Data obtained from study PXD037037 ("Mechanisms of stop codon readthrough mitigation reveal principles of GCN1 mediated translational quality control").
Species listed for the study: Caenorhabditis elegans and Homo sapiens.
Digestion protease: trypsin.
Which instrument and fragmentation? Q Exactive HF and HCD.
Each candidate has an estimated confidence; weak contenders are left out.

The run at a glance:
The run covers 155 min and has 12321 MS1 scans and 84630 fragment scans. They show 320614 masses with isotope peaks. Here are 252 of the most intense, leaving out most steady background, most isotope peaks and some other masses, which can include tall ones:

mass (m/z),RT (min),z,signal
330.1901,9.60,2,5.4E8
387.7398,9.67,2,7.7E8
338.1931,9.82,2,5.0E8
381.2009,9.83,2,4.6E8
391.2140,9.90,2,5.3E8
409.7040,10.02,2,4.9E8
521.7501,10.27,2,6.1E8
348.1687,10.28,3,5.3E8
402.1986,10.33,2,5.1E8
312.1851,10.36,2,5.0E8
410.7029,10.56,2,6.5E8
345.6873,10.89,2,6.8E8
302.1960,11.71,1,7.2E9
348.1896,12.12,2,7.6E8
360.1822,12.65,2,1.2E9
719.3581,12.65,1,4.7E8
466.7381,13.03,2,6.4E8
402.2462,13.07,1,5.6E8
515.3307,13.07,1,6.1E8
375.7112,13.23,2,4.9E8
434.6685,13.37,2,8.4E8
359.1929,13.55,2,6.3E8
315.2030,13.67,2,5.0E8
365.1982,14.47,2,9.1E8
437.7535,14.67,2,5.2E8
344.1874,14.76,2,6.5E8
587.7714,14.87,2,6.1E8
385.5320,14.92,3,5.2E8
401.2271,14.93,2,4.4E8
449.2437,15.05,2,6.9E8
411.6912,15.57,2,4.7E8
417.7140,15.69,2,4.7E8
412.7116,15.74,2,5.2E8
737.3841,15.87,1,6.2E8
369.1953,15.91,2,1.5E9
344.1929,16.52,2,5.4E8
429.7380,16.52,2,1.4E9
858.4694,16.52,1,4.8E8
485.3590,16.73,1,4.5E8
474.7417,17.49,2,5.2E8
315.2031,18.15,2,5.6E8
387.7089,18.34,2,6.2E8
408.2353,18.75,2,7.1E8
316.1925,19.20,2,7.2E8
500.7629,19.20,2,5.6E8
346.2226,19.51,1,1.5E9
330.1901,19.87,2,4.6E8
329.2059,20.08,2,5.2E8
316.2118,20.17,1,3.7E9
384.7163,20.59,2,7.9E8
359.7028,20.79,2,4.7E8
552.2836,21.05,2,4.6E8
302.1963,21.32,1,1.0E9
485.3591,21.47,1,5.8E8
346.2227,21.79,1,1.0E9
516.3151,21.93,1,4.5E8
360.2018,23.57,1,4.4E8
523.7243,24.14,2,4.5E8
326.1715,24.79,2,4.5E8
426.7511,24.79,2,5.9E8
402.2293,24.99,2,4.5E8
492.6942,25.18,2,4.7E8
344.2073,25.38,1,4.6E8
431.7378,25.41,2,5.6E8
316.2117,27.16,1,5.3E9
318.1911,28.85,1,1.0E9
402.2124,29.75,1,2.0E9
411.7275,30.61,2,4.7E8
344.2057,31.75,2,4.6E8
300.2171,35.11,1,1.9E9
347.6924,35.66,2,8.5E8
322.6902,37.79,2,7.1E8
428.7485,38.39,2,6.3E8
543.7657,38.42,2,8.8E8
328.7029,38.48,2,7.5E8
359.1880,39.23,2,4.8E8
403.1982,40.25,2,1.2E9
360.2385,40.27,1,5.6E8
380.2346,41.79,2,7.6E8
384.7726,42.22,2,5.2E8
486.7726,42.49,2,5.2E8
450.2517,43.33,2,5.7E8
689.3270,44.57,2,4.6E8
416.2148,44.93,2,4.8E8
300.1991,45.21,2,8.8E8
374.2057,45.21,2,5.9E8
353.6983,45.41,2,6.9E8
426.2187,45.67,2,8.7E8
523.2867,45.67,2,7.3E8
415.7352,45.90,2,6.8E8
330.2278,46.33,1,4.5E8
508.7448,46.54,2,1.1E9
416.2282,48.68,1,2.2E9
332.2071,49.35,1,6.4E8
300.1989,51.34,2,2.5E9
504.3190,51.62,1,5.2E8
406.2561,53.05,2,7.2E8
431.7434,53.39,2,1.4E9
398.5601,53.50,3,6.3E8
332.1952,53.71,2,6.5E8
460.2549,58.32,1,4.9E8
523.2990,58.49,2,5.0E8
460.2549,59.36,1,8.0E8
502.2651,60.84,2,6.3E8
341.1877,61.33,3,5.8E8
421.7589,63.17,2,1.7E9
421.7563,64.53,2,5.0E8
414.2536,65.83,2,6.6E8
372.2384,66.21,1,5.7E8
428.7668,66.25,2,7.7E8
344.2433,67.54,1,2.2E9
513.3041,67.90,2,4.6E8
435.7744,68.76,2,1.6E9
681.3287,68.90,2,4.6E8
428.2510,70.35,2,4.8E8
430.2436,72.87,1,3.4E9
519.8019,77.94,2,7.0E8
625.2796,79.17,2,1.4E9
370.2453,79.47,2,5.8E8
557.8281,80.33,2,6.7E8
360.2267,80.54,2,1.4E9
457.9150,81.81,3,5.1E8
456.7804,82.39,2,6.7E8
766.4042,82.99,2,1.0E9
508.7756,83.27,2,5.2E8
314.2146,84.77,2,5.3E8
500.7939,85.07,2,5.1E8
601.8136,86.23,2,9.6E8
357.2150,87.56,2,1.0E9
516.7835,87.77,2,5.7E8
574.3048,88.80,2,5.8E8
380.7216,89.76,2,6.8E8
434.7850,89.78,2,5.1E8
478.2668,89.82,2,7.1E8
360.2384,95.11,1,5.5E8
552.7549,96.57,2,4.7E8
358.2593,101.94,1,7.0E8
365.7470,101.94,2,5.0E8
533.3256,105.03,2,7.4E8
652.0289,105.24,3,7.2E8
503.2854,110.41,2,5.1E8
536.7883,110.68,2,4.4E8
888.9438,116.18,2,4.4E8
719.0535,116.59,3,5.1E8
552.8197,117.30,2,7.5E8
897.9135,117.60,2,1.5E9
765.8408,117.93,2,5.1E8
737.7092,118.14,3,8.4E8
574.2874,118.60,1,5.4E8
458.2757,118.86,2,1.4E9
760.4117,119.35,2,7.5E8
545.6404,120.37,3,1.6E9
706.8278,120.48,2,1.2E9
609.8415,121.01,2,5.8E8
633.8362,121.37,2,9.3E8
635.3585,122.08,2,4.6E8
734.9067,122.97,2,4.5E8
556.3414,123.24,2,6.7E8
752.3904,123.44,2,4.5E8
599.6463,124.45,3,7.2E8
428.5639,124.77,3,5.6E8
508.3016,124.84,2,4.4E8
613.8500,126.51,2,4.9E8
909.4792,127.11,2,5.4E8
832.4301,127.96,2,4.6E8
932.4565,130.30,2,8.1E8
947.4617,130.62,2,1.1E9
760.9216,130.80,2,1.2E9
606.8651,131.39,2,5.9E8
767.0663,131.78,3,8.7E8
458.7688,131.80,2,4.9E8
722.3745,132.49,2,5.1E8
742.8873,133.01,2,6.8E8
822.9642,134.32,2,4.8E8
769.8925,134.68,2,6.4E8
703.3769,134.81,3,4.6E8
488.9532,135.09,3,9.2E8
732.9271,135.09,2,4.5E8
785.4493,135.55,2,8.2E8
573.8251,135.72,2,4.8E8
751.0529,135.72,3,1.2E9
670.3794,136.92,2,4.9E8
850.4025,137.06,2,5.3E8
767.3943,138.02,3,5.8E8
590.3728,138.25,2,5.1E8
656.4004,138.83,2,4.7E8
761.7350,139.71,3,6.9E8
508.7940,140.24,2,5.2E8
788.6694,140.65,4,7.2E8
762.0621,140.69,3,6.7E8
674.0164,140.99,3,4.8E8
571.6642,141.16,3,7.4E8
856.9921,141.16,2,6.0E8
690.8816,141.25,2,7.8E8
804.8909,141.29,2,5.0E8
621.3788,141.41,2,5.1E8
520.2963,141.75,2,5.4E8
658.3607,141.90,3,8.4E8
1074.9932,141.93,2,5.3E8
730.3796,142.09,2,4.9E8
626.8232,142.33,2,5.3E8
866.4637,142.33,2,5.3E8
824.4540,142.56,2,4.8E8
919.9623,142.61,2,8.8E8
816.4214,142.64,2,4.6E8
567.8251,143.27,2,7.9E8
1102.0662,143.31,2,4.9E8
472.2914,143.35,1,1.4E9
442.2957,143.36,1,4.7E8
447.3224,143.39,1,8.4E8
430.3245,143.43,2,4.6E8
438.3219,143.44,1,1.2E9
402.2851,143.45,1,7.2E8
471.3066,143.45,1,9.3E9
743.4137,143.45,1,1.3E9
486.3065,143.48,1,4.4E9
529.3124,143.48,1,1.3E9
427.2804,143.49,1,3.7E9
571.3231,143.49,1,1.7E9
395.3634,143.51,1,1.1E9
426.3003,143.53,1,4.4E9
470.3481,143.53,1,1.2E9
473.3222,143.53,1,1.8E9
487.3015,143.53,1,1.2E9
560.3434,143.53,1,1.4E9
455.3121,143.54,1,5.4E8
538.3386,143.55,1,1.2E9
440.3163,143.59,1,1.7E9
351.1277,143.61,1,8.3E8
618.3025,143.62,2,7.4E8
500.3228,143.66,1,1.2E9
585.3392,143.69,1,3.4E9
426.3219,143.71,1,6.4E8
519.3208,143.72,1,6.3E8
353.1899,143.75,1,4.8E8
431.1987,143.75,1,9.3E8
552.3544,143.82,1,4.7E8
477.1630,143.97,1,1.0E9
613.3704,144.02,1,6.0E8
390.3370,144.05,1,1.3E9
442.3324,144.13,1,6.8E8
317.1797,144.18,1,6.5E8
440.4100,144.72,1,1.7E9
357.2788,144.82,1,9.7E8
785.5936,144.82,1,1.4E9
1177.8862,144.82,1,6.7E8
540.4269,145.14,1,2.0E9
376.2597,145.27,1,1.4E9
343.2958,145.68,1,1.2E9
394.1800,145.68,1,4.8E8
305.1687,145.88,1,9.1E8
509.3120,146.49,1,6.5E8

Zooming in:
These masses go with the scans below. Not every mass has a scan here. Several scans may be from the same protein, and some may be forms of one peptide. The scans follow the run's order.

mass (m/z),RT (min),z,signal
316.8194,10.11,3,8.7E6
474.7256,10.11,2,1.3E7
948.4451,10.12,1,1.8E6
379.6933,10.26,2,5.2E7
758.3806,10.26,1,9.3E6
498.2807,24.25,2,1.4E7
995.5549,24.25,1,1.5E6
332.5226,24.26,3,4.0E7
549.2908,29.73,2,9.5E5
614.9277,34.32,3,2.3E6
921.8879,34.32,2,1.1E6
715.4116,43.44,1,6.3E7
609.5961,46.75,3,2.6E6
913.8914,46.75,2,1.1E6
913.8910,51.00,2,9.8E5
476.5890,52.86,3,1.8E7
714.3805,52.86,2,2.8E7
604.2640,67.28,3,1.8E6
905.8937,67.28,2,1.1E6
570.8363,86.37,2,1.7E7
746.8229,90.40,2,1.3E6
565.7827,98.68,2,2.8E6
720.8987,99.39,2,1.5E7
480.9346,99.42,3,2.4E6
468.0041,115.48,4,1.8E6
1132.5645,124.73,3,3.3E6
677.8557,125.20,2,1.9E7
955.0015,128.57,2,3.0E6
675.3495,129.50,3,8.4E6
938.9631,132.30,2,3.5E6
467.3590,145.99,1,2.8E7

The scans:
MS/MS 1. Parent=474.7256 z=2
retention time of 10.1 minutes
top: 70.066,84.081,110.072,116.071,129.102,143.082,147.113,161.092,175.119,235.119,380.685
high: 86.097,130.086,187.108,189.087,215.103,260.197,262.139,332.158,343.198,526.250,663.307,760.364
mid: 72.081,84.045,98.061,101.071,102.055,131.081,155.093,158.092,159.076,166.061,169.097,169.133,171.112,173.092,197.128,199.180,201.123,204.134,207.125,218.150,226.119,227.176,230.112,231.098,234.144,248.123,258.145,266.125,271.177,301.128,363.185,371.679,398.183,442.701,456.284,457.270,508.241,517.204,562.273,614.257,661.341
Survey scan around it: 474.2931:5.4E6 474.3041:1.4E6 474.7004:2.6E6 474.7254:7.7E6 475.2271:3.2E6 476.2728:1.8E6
Proposed peptides:
1) STPHYTDK 0.99
Protein: Uncharacterized protein (C18B2.3, Q18074)
Ion assignments:
147.113: y1+
380.685: y6++
110.072: imm H
235.119: internal-PH
129.102: y1-H2O+
161.092: a2+
70.066: imm P
84.081: imm K-NH3
130.086: y1-NH3+
332.158: y5++
526.250: y4+
760.364: y6+
189.087: b2+
663.307: y5+
262.139: y2+
614.257: internal-PHYTD
301.128: internal-HY
207.125: internal-PH-CO
363.185: y3+
398.183: internal-PHY
517.204: internal-HYTD
508.241: y4-H2O+
258.145: a3+
371.679: y6-H2O++

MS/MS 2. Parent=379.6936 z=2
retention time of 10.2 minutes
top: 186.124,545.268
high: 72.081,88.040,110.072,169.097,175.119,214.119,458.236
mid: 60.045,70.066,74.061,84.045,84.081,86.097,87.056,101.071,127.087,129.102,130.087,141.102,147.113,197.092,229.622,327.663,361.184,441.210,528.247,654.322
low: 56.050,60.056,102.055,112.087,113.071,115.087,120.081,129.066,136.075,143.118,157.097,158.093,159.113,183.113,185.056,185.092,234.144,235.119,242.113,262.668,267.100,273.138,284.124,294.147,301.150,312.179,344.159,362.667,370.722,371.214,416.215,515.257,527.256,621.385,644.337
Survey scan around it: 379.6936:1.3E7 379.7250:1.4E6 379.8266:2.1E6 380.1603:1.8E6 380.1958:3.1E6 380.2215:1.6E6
Proposed peptides:
1) NVSPGER 0.99
Protein: Protein F37C4.5 (CELE_ZK1055.7, O76449)
Ion assignments:
186.124: a2+
545.268: y5+
72.081: imm V
175.119: y1+
458.236: y4+
214.119: b2+
229.622: y4++
70.066: imm P
84.045: imm E-H2O
87.056: a1+
361.184: y3+
197.092: b2-NH3+
441.210: y4-NH3+
60.045: imm S
102.055: imm E
185.092: internal-SP
158.093: y1-NH3+
157.097: internal-SP-CO
112.087: imm R-NH3
284.124: b3-NH3+
301.150: b3+
242.113: internal-SPG
527.256: y5-H2O+
644.337: y6+
273.138: y5++
344.159: y3-NH3+

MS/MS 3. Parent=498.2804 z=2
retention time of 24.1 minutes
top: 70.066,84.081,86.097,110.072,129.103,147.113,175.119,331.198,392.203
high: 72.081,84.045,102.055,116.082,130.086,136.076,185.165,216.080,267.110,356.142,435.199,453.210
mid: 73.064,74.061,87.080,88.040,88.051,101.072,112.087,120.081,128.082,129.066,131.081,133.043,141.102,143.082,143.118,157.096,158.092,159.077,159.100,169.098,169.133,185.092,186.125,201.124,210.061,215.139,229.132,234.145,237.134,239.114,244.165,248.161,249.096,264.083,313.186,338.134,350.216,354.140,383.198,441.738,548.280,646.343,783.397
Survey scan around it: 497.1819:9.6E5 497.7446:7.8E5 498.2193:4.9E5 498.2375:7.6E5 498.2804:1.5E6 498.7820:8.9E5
Proposed peptides:
1) LVHESVPSK 0.99
Protein: Protein F37C4.5 (CELE_ZK1055.7, O76449)
Ion assignments:
110.072: imm H
86.097: imm L/I
392.203: y7++
129.103: y1-H2O+
147.113: y1+
331.198: y3+
70.066: imm P
84.081: imm K-NH3
185.165: a2+
130.086: y1-NH3+
72.081: imm V
267.110: internal-HE
453.210: internal-VHES
102.055: imm E
84.045: imm E-H2O
234.145: y2+
350.216: b3+
185.092: internal-PS
646.343: y6+
783.397: y7+
441.738: y8++
354.140: internal-HES
313.186: y3-H2O+
249.096: internal-HE-H2O
237.134: internal-VH
548.280: b5-H2O+
239.114: internal-HE-CO
383.198: y7-H2O++
157.096: internal-PS-CO

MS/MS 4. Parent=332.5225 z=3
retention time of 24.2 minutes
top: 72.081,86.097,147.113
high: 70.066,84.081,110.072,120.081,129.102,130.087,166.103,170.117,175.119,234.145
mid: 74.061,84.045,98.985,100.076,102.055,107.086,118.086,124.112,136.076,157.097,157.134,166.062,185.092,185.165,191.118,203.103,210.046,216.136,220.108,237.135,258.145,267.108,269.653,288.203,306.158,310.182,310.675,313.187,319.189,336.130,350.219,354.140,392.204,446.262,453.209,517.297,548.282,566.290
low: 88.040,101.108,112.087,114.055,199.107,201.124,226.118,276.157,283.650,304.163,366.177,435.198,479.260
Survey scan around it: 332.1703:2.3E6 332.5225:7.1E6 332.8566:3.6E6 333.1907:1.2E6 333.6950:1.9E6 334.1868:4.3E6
Same neutral mass as scan 3, in a different charge state and at about the same time. The peaks in common include scan 3's b3+, y1+, y2+ and y7++.
Proposed peptides:
1) LVHESVPSK 0.99
Protein: Protein F37C4.5 (CELE_ZK1055.7, O76449)
Ion assignments:
86.097: imm L/I
72.081: imm V
147.113: y1+
234.145: y2+
129.102: y1-H2O+
110.072: imm H
70.066: imm P
84.081: imm K-NH3
130.087: y1-NH3+
166.103: y3++
237.135: internal-VH
102.055: imm E
216.136: y2-H2O+
185.092: internal-PS
392.204: y7++
157.097: y3-H2O++
566.290: b5+
84.045: imm E-H2O
267.108: internal-HE
74.061: y1++
350.219: b3+
354.140: internal-HES
185.165: a2+
548.282: b5-H2O+
453.209: internal-VHES
517.297: y5+
336.130: internal-HES-H2O
313.187: y3-H2O+
479.260: b4+
366.177: internal-VHE
101.108: imm K
283.650: b5++

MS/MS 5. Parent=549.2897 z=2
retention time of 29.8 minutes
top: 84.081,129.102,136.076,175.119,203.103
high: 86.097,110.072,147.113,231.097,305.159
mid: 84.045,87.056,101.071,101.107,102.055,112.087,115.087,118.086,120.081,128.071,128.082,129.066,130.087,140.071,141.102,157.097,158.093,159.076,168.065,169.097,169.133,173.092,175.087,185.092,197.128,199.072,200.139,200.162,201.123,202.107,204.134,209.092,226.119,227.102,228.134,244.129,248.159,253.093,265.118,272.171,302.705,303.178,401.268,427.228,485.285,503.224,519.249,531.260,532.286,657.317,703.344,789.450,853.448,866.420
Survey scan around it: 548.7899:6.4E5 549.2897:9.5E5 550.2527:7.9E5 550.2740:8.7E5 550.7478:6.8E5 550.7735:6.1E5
Proposed peptides:
1) KDPVVM(ox)YTK picked at isotope +1 0.60
Protein: Glutaredoxin domain-containing protein (glrx-21, Q9N4P2), if the peptide is right
Ion assignments:
129.102: y1-H2O+
84.081: imm K-NH3
136.076: imm Y
147.113: y1+
130.087: y1-NH3+
226.119: b2-H2O+
789.450: y7-CH4SO+
244.129: b2+
227.102: b2-NH3+
248.159: y2+
853.448: y7+
427.228: y7++
101.107: a1+

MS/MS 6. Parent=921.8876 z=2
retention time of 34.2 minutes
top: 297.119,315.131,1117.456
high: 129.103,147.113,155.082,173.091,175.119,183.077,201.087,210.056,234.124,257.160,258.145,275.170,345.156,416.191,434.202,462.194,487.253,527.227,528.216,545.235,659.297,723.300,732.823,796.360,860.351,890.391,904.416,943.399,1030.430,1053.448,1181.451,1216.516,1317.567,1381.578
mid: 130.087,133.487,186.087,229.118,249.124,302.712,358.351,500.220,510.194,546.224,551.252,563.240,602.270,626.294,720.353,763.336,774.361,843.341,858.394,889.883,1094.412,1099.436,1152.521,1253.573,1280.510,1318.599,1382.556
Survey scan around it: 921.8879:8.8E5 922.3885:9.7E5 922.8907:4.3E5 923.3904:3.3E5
Proposed peptides:
1) EANFTVSSM(ox)HGDM(ox)EQK 0.99
Protein: RNA helicase (eif-4a3, Q9BL61)
Ion assignments:
297.119: b3-H2O+
315.131: b3+
1117.456: y10-CH4SO+
1216.516: y11-CH4SO+
129.103: y1-H2O+
1317.567: y12-CH4SO+
545.235: b5-H2O+
183.077: b2-H2O+
659.297: y6-CH4SO+
1181.451: y10+
258.145: y2-NH3+
147.113: y1+
201.087: b2+
860.351: y7+
434.202: a4+
173.091: a2+
275.170: y2+
796.360: y7-CH4SO+
723.300: y6+
1381.578: y12+
257.160: y2-H2O+
890.391: precursor-CH4SO++ isotope
462.194: b4+
1094.412: y9+
546.224: b5-NH3+
889.883: precursor-CH4SO++
563.240: b5+
1280.510: y11+
551.252: y4+
130.087: y1-NH3+
843.341: y7-NH3+

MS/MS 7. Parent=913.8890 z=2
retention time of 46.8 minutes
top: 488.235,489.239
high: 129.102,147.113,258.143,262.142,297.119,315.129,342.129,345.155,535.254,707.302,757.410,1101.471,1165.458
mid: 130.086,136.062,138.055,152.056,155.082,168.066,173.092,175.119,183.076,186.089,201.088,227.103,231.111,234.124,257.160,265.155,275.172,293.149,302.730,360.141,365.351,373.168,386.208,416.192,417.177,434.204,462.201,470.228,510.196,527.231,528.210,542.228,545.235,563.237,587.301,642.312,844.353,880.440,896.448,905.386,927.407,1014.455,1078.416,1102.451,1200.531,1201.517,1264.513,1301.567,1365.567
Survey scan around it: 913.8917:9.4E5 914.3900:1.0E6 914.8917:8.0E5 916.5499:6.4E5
Relative to scan 6, this peptide measures about 16.00 Da lighter. Shared peaks include scan 6's b2+, b3+, b4+, b5+, y1+ and y2+. Shifted by that mass: scan 6's y4+ to 535.254, y6+ to 707.302, y7+ to 844.353, y9+ to 1078.416, y10+ to 1165.458.
Proposed peptides:
1) EANFTVSSM(ox)HGDMEQK 0.99
Protein: RNA helicase (eif-4a3, Q9BL61)
Ion assignments:
297.119: b3-H2O+
315.129: b3+
129.102: y1-H2O+
258.143: y2-NH3+
1165.458: y10+
147.113: y1+
535.254: y4+
707.302: y6+
183.076: b2-H2O+
844.353: y7+
1200.531: y11-CH4SO+
275.172: y2+
545.235: b5-H2O+
1365.567: y12+
257.160: y2-H2O+
1264.513: y11+
173.092: a2+
1078.416: y9+
434.204: a4+
1102.451: b10-H2O+
201.088: b2+
130.086: y1-NH3+
905.386: precursor-NH3++
563.237: b5+
386.208: y3-H2O+
462.201: b4+

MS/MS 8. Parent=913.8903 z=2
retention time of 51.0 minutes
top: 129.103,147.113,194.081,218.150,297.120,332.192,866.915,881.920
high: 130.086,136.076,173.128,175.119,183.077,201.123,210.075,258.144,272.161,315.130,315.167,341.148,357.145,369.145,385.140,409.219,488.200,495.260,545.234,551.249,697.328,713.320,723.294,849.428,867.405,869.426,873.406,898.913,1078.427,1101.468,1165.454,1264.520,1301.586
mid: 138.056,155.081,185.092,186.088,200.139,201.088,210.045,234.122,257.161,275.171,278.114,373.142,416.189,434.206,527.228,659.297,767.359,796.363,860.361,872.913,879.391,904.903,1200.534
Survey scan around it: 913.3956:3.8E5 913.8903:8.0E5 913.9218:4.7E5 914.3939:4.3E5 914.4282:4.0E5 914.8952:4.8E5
The same precursor as scan 7, but 4 min later. A modification may sit on another residue here, which would move the fragments between the two sites. Recurring here: that scan's b2+, b3+, y1+, y2+, y9+, y10+ and y11+.
Proposed peptides:
1) EANFTVSSMHGDM(ox)EQK 0.99
Protein: RNA helicase (eif-4a3, Q9BL61)
Ion assignments:
147.113: y1+
129.103: y1-H2O+
297.120: b3-H2O+
315.130: b3+
1165.454: y10+
1101.468: y10-CH4SO+
130.086: y1-NH3+
545.234: b5-H2O+
183.077: b2-H2O+
723.294: y6+
1264.520: y11+
551.249: y4+
1078.427: y9+
258.144: y2-NH3+
860.361: y7+
257.161: y2-H2O+
201.088: b2+
275.171: y2+
1200.534: y11-CH4SO+
659.297: y6-CH4SO+
796.363: y7-CH4SO+

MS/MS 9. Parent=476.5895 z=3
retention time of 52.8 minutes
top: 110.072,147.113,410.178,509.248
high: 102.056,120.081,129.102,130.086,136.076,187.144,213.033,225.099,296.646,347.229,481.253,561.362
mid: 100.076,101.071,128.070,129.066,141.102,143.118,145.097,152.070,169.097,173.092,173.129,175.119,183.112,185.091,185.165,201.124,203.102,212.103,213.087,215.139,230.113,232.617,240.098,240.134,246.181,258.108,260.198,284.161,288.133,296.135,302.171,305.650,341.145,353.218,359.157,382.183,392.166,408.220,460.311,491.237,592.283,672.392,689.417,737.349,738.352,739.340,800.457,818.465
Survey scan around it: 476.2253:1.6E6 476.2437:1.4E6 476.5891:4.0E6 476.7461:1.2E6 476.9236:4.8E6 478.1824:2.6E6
Proposed peptides:
1) HSANVTEQTISIK 0.99
Protein: Protein F37C4.5 (CELE_ZK1055.7, O76449)
Ion assignments:
410.178: b4+
147.113: y1+
110.072: imm H
509.248: b5+
187.144: internal-TI-CO
129.102: y1-H2O+
347.229: y3+
225.099: b2+
130.086: y1-NH3+
102.056: imm E
296.646: b6-H2O++
481.253: a5+
561.362: y5+
101.071: imm Q
592.283: b6-H2O+
173.129: internal-VT-CO
201.124: internal-VT
296.135: b3+
818.465: y7+
260.198: y2+
460.311: y4+
689.417: y6+
341.145: internal-TEQ-H2O
672.392: y6-NH3+
215.139: internal-TI
302.171: internal-TIS
240.098: internal-EQ-H2O
212.103: internal-QT-H2O
284.161: internal-TIS-H2O
230.113: internal-QT
382.183: a4+
491.237: b5-H2O+
258.108: internal-EQ
183.112: internal-VT-H2O
739.340: b7+
305.650: b6++
392.166: b4-H2O+
359.157: internal-TEQ
800.457: y7-H2O+

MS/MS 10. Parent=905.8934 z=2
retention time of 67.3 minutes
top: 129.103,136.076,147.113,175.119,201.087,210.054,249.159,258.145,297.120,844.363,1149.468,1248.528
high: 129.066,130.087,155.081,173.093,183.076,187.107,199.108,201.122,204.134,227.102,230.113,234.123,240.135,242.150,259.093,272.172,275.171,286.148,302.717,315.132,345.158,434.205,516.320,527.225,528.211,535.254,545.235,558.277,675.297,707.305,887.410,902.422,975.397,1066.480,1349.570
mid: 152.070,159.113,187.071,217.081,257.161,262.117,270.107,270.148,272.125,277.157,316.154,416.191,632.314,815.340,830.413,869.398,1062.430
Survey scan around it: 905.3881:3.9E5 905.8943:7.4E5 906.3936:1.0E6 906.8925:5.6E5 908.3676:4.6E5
Relative to scan 7, this peptide measures about 15.99 Da lighter. Recurring here: scan 7's b2+, b3+, y1+, y2+, y4+, y6+ and y7+. Moved by the same mass: scan 7's y9+ to 1062.430, y10+ to 1149.468, y11+ to 1248.528, y12+ to 1349.570.
Proposed peptides:
1) EANFTVSSMHGDMEQK 0.99
Protein: RNA helicase (eif-4a3, Q9BL61)
Ion assignments:
1149.468: y10+
147.113: y1+
297.120: b3-H2O+
258.145: y2-NH3+
129.103: y1-H2O+
844.363: y7+
201.087: b2+
1248.528: y11+
130.087: y1-NH3+
1349.570: y12+
707.305: y6+
315.132: b3+
183.076: b2-H2O+
275.171: y2+
173.093: a2+
187.107: internal-VS
545.235: b5-H2O+
535.254: y4+
975.397: y8+
434.205: internal-ANFT
234.123: internal-NF-CO
675.297: y12++
201.122: internal-TV
262.117: internal-NF
159.113: internal-VS-CO
1062.430: y9+
257.161: y2-H2O+

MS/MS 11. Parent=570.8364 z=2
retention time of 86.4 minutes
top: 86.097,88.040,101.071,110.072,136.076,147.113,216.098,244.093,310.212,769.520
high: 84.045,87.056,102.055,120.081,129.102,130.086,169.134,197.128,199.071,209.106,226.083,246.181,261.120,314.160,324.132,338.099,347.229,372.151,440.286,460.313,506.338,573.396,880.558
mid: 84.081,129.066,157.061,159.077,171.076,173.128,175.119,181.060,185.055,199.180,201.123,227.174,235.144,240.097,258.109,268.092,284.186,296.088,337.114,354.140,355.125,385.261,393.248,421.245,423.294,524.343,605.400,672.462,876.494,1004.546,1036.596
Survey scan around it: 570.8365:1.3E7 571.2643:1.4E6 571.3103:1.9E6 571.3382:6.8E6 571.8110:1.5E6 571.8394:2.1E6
Proposed peptides:
1) NEQPVLLTVK 0.99
Protein: Protein F37C4.5 (CELE_ZK1055.7, O76449)
Ion assignments:
769.520: y7+
244.093: b2+
101.071: imm Q
216.098: a2+
86.097: imm L/I
310.212: internal-PVL
147.113: y1+
84.045: imm E-H2O
347.229: y3+
226.083: b2-H2O+
197.128: internal-PV
372.151: b3+
573.396: y5+
129.102: y1-H2O+
102.055: imm E
460.313: y4+
440.286: y8-H2O++
169.134: internal-PV-CO
130.086: y1-NH3+
246.181: y2+
87.056: a1+
423.294: internal-PVLL
524.343: internal-PVLLT
240.097: internal-EQ-H2O
84.081: imm K-NH3
355.125: b3-NH3+
227.174: internal-LL
672.462: y6+
385.261: y7++
354.140: b3-H2O+
199.180: internal-LL-CO
173.128: internal-TV-CO
258.109: internal-EQ
201.123: internal-TV

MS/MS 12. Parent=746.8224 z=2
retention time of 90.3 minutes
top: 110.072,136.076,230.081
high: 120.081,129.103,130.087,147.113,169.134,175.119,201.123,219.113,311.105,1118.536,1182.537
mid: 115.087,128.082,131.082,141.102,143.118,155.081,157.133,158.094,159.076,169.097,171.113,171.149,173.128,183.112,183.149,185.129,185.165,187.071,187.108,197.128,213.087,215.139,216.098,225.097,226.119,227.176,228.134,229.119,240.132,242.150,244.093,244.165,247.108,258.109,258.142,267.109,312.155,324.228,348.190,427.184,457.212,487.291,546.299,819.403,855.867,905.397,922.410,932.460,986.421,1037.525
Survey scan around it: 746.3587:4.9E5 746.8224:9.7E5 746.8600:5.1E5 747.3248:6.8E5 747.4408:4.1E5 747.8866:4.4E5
Proposed peptides:
1) YM(ox)PVDDALDM(ox)YK 0.90
Protein: Uncharacterized protein (C18B2.3, Q18074)
Ion assignments:
136.076: imm Y
147.113: y1+
129.103: y1-H2O+
1118.536: y10-CH4SO+
311.105: b2+
130.087: y1-NH3+
1182.537: y10+
922.410: y8-CH4SO+
986.421: y8+
457.212: y3+
427.184: internal-PVDD
312.155: internal-PVD
247.108: b2-CH4SO+

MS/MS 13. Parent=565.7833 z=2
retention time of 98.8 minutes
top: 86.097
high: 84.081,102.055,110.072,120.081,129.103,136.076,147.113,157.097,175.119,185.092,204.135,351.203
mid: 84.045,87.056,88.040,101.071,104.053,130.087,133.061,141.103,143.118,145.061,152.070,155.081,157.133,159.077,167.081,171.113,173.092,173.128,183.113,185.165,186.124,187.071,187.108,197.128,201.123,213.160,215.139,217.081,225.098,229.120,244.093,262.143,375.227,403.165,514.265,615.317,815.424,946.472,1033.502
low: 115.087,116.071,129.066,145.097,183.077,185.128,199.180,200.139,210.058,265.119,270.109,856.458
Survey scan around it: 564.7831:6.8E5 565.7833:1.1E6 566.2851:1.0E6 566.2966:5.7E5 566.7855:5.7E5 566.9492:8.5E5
Proposed peptides:
1) PSMSITYFGK 0.99
Protein: Protein F37C4.5 (CELE_ZK1055.7, O76449)
Ion assignments:
86.097: imm L/I
136.076: imm Y
120.081: imm F
129.103: y1-H2O+
147.113: y1+
185.092: b2+
157.097: a2+
351.203: y3+
84.081: imm K-NH3
204.135: y2+
130.087: y1-NH3+
201.123: internal-SI
167.081: b2-H2O+
104.053: imm M
615.317: y5+
514.265: y4+
173.128: internal-SI-CO
1033.502: y9+
186.124: y2-H2O+
215.139: internal-IT
187.108: y2-NH3+
946.472: y8+
183.113: internal-SI-H2O
815.424: y7+
403.165: b4+
197.128: internal-IT-H2O
265.119: internal-TY

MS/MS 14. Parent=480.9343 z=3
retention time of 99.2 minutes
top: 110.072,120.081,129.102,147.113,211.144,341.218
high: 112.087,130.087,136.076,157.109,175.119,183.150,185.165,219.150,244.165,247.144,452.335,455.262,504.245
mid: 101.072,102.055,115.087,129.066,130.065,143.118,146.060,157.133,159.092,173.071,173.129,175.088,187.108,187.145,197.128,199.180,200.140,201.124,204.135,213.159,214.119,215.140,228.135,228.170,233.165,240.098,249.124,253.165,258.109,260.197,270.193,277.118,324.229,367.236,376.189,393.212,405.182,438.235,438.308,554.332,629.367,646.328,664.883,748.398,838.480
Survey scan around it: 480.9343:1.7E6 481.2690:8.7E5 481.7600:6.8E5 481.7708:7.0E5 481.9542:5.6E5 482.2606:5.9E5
Proposed peptides:
1) VFEQVGGGLVNPPK 0.99
Protein: Protein F37C4.5 (CELE_ZK1055.7, O76449)
Ion assignments:
341.218: y3+
120.081: imm F
147.113: y1+
129.102: y1-H2O+
130.087: y1-NH3+
244.165: y2+
219.150: a2+
247.144: b2+
455.262: y4+
504.245: b4+
554.332: y5+
102.055: imm E
101.072: imm Q
376.189: b3+
228.135: y4++
838.480: y9+
438.235: y4-NH3+
214.119: internal-VGG

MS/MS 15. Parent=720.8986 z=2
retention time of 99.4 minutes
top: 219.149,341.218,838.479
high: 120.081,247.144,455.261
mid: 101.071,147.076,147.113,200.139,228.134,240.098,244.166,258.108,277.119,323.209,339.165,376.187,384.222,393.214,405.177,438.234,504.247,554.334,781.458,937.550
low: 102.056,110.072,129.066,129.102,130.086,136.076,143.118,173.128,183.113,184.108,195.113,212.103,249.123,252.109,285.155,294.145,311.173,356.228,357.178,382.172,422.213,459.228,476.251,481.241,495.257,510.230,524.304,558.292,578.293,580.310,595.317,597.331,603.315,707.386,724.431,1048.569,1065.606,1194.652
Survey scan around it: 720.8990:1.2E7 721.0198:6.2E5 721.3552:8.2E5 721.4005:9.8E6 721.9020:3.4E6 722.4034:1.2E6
The same neutral mass as scan 14, at another charge and at about the same time. Recurring here: scan 14's b3+, b4+, y1+, y2+, y3+, y4+, y5+ and y9+.
Proposed peptides:
1) VFEQVGGGLVNPPK 0.99
Protein: Protein F37C4.5 (CELE_ZK1055.7, O76449)
Ion assignments:
341.218: y3+
838.479: y9+
219.149: a2+
247.144: b2+
120.081: imm F
455.261: y4+
240.098: internal-EQ-H2O
258.108: internal-EQ
244.166: y2+
937.550: y10+
405.177: internal-FEQ
438.234: y4-NH3+
376.187: b3+
277.119: internal-FE
504.247: b4+
781.458: y8+
101.071: imm Q
147.113: y1+
323.209: y3-H2O+
384.222: internal-GLVN
200.139: internal-QV-CO
228.134: internal-QV
339.165: internal-EQV-H2O
554.334: y5+
285.155: internal-QVG
249.123: internal-FE-CO
1194.652: y12+
357.178: internal-EQV
1065.606: y11+
102.056: imm E
129.102: y1-H2O+
212.103: internal-NP
1048.569: y11-NH3+
476.251: a4+
311.173: internal-VNP
724.431: y7+
603.315: b5+
130.086: y1-NH3+
184.108: internal-NP-CO
195.113: internal-PP

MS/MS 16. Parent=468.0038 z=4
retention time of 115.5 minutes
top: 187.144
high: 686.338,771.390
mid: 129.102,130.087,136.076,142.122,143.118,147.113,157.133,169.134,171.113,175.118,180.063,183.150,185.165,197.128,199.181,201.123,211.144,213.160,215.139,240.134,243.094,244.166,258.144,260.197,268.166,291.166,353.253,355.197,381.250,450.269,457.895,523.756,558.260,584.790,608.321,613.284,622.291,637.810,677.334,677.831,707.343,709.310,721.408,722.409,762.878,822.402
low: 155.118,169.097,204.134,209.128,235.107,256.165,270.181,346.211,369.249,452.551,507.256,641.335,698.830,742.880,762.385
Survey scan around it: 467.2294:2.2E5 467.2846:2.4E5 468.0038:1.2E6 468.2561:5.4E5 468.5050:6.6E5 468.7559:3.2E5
Proposed peptides: none found

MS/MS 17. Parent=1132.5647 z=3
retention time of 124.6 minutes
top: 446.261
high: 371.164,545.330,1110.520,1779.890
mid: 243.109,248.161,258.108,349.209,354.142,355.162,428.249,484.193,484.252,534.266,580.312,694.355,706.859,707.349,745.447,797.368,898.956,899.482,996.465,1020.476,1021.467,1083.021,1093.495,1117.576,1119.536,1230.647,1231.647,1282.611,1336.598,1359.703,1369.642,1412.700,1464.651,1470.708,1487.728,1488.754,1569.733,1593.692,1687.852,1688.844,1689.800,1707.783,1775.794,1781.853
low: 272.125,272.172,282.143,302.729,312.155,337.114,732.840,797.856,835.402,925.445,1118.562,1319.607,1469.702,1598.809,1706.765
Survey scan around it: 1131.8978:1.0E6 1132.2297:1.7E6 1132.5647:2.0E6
Proposed peptides:
1) VTELHNTSNNPEQEISLQELNEETVVPTTK picked at isotope +2 0.90
2) VTELHNTSNNPEQEISLQ(deam)ELNEETVVPTTK picked at isotope +1 0.05
Protein: Uncharacterized oxidoreductase dhs-5 (dhs-5, Q10130)
Ion assignments under the best match:
446.261: y4+
1110.520: b10+
545.330: y5+
258.108: internal-EQ
248.161: y2+
1117.576: y10+
797.368: b14++
428.249: y4-H2O+
355.162: internal-PEQ
1336.598: b12+
349.209: y3+
1688.844: y15+ isotope
1231.647: y11+ isotope
745.447: y7+
1593.692: b14+
996.465: b9+
1093.495: b10-NH3+
1687.852: y15+
1464.651: b13+
1230.647: y11+
1359.703: y12+
1775.794: b16-H2O+
1689.800: b15-NH3+
694.355: b6+
580.312: b5+
1319.607: b12-NH3+
732.840: b13++
312.155: b3-H2O+

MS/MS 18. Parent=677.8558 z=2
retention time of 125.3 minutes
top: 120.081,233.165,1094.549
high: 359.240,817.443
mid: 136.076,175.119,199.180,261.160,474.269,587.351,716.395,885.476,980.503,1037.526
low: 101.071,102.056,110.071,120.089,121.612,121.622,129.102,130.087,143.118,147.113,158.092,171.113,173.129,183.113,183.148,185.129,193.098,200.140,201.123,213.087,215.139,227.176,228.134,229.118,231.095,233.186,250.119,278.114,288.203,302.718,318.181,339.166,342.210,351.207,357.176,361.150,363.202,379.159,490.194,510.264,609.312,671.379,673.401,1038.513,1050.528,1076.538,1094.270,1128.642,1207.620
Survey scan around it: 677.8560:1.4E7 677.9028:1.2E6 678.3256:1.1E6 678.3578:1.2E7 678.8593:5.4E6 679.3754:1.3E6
Proposed peptides:
1) FIGGYTELDALR 0.99
Protein: Glutaredoxin domain-containing protein (glrx-21, Q9N4P2)
Ion assignments:
233.165: a2+
1094.549: y10+
120.081: imm F
359.240: y3+
817.443: y7+
175.119: y1+
136.076: imm Y
261.160: b2+
587.351: y5+
1037.526: y9+
716.395: y6+
980.503: y8+
474.269: y4+
278.114: internal-GGY
318.181: b3+
1076.538: y10-H2O+
201.123: internal-LD-CO
228.134: internal-IGG
171.113: internal-IG
229.118: internal-LD
510.264: y9-H2O++
288.203: y2+
102.056: imm E
342.210: y3-NH3+
143.118: internal-IG-CO
379.159: internal-GGYT
185.129: internal-AL
158.092: y1-NH3+

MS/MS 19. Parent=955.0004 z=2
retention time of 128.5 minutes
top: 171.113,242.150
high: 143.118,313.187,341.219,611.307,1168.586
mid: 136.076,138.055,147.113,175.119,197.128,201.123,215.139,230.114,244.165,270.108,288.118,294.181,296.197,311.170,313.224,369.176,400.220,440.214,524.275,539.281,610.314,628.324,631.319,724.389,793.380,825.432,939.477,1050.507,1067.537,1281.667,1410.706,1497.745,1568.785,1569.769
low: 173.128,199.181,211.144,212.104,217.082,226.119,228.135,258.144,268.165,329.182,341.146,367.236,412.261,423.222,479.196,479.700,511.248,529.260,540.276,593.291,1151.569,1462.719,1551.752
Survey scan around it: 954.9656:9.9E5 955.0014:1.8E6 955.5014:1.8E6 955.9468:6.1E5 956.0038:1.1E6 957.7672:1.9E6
Proposed peptides:
1) AVAVASEITQNTLSTEFK 0.99
Protein: Protein F37C4.5 (CELE_ZK1055.7, O76449)
Ion assignments:
242.150: b3+
171.113: b2+
143.118: a2+
1168.586: y10+
341.219: b4+
611.307: y5+
313.224: a4+
294.181: y2+
1497.745: y13+
1568.785: y14+
1281.667: y11+
147.113: y1+
197.128: internal-IT-H2O
939.477: y8+
724.389: y6+
524.275: y4+
1410.706: y12+
1067.537: y9+
825.432: y7+
311.170: internal-NTL-H2O
215.139: internal-IT
1050.507: y9-NH3+
288.118: internal-ASE
230.114: internal-TQ
270.108: internal-ASE-H2O
610.314: b7-H2O+
201.123: internal-LS
628.324: b7+
258.144: internal-VAS
412.261: b5+
212.104: internal-TQ-H2O
329.182: internal-NTL
1151.569: y10-NH3+
173.128: internal-LS-CO
423.222: y3+
217.082: internal-SE
1551.752: y14-NH3+
593.291: y5-H2O+

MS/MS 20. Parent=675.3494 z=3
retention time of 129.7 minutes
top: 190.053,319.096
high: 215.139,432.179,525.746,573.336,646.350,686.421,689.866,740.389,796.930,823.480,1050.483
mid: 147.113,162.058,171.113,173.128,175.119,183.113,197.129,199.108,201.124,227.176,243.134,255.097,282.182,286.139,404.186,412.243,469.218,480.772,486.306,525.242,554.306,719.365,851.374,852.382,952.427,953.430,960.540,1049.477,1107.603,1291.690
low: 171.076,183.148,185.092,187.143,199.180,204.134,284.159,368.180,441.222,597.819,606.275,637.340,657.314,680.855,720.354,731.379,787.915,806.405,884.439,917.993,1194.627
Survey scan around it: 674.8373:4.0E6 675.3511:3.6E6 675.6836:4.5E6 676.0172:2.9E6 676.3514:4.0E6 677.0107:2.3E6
Proposed peptides:
1) (ac)-M(ox)ELLTSPSFHHISPLTR 0.99
Protein: Uncharacterized protein (C18B2.3, Q18074)
Ion assignments:
190.053: b1+
319.096: b2+
646.350: y11++
823.480: y7+
740.389: y13++
573.336: y5+
686.421: y6+
689.866: y12++
432.179: b3+
215.139: internal-LT
796.930: y14++
255.097: b2-CH4SO+
960.540: y8+
201.124: internal-IS
175.119: y1+
243.134: internal-EL
1291.690: y11+
486.306: y4+
197.129: internal-LT-H2O
480.772: y8++
404.186: a3+
412.243: y7++
173.128: internal-IS-CO
162.058: a1+
183.113: internal-IS-H2O
719.365: internal-PSFHHI
286.139: internal-TSP
227.176: internal-LL
554.306: y9++
1107.603: y9+
469.218: internal-PSFH
680.855: y12-H2O++
199.180: internal-LL-CO
597.819: y10++
731.379: y13-H2O++
187.143: internal-LT-CO
1194.627: y10+
185.092: internal-SP
368.180: b3-CH4SO+
637.340: y11-H2O++
606.275: internal-PSFHH
917.993: y16++

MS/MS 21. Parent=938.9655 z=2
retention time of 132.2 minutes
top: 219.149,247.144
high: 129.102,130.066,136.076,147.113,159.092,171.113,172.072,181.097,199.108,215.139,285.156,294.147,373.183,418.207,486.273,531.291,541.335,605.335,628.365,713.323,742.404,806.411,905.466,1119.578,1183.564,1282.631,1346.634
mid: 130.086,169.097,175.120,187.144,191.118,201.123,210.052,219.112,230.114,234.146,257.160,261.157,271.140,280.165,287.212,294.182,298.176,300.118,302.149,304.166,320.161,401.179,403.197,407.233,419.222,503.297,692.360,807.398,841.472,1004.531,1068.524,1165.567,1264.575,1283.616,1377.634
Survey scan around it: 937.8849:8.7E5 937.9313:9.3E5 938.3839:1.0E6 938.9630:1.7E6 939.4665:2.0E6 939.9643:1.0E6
Proposed peptides:
1) FVGNLYDYVNSPTLM(ox)K 0.99
Protein: CUB-like domain-containing protein (cld-9, G5EFQ6)
Ion assignments:
219.149: a2+
247.144: b2+
605.335: y5+
136.076: imm Y
129.102: y1-H2O+
1282.631: y11-CH4SO+
285.156: internal-GNL
147.113: y1+
541.335: y5-CH4SO+
294.147: y2+
806.411: y7+
418.207: b4+
1346.634: y11+
1183.564: y10+
905.466: y8+
628.365: y6-CH4SO+
742.404: y7-CH4SO+
531.291: b5+
271.140: internal-VGN
841.472: y8-CH4SO+
130.086: y1-NH3+
692.360: y6+
1068.524: y9+
1165.567: y10-H2O+
401.179: b4-NH3+
304.166: b3+
407.233: y3+
503.297: a5+

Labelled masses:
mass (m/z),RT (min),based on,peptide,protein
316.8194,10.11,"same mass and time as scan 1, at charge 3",STPHYTDK,C18B2.3
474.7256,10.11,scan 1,STPHYTDK,C18B2.3
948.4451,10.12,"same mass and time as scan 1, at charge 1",STPHYTDK,C18B2.3
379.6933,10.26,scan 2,NVSPGER,Protein F37C4.5 (O76449)
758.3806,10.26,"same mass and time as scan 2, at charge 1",NVSPGER,Protein F37C4.5 (O76449)
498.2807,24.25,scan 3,LVHESVPSK,Protein F37C4.5 (O76449)
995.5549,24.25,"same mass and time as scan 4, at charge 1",LVHESVPSK,Protein F37C4.5 (O76449)
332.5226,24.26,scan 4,LVHESVPSK,Protein F37C4.5 (O76449)
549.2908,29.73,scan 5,KDPVVM(ox)YTK picked at isotope +1 (uncertain),"glrx-21, if the peptide is right"
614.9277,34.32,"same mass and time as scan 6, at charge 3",EANFTVSSM(ox)HGDM(ox)EQK,eif-4a3
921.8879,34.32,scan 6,EANFTVSSM(ox)HGDM(ox)EQK,eif-4a3
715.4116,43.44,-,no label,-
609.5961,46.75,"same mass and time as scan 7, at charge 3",EANFTVSSM(ox)HGDMEQK,eif-4a3
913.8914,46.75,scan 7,EANFTVSSM(ox)HGDMEQK,eif-4a3
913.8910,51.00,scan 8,EANFTVSSMHGDM(ox)EQK,eif-4a3
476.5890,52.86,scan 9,HSANVTEQTISIK,Protein F37C4.5 (O76449)
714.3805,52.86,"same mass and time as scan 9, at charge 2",HSANVTEQTISIK,Protein F37C4.5 (O76449)
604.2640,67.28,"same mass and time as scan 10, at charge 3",EANFTVSSMHGDMEQK,eif-4a3
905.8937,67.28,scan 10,EANFTVSSMHGDMEQK,eif-4a3
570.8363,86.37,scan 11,NEQPVLLTVK,Protein F37C4.5 (O76449)
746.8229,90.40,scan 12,YM(ox)PVDDALDM(ox)YK,C18B2.3
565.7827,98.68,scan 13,PSMSITYFGK,Protein F37C4.5 (O76449)
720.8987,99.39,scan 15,VFEQVGGGLVNPPK,Protein F37C4.5 (O76449)
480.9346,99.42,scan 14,VFEQVGGGLVNPPK,Protein F37C4.5 (O76449)
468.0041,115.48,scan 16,no label,-
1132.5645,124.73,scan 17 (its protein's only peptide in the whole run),VTELHNTSNNPEQEISLQELNEETVVPTTK picked at isotope +2,dhs-5 (rests on one peptide)
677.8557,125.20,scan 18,FIGGYTELDALR,glrx-21
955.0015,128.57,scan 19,AVAVASEITQNTLSTEFK,Protein F37C4.5 (O76449)
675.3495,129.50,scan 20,(ac)-M(ox)ELLTSPSFHHISPLTR,C18B2.3
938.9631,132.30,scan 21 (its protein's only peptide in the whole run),FVGNLYDYVNSPTLM(ox)K,cld-9 (rests on one peptide)
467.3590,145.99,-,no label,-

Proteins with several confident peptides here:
- Scans 1, 12 and 20: 3 peptides of Uncharacterized protein (C18B2.3, Q18074). These scans cover residues 1-17, 92-99 and 173-184 of its 236 residues.
- Scans 2, 3, 4, 9, 11, 13, 14, 15 and 19: 7 peptides of Protein F37C4.5 (CELE_ZK1055.7, O76449). These scans cover residues 122-135, 242-251, 334-351, 378-386, 425-431, 462-474 and 478-487 of its 570 residues.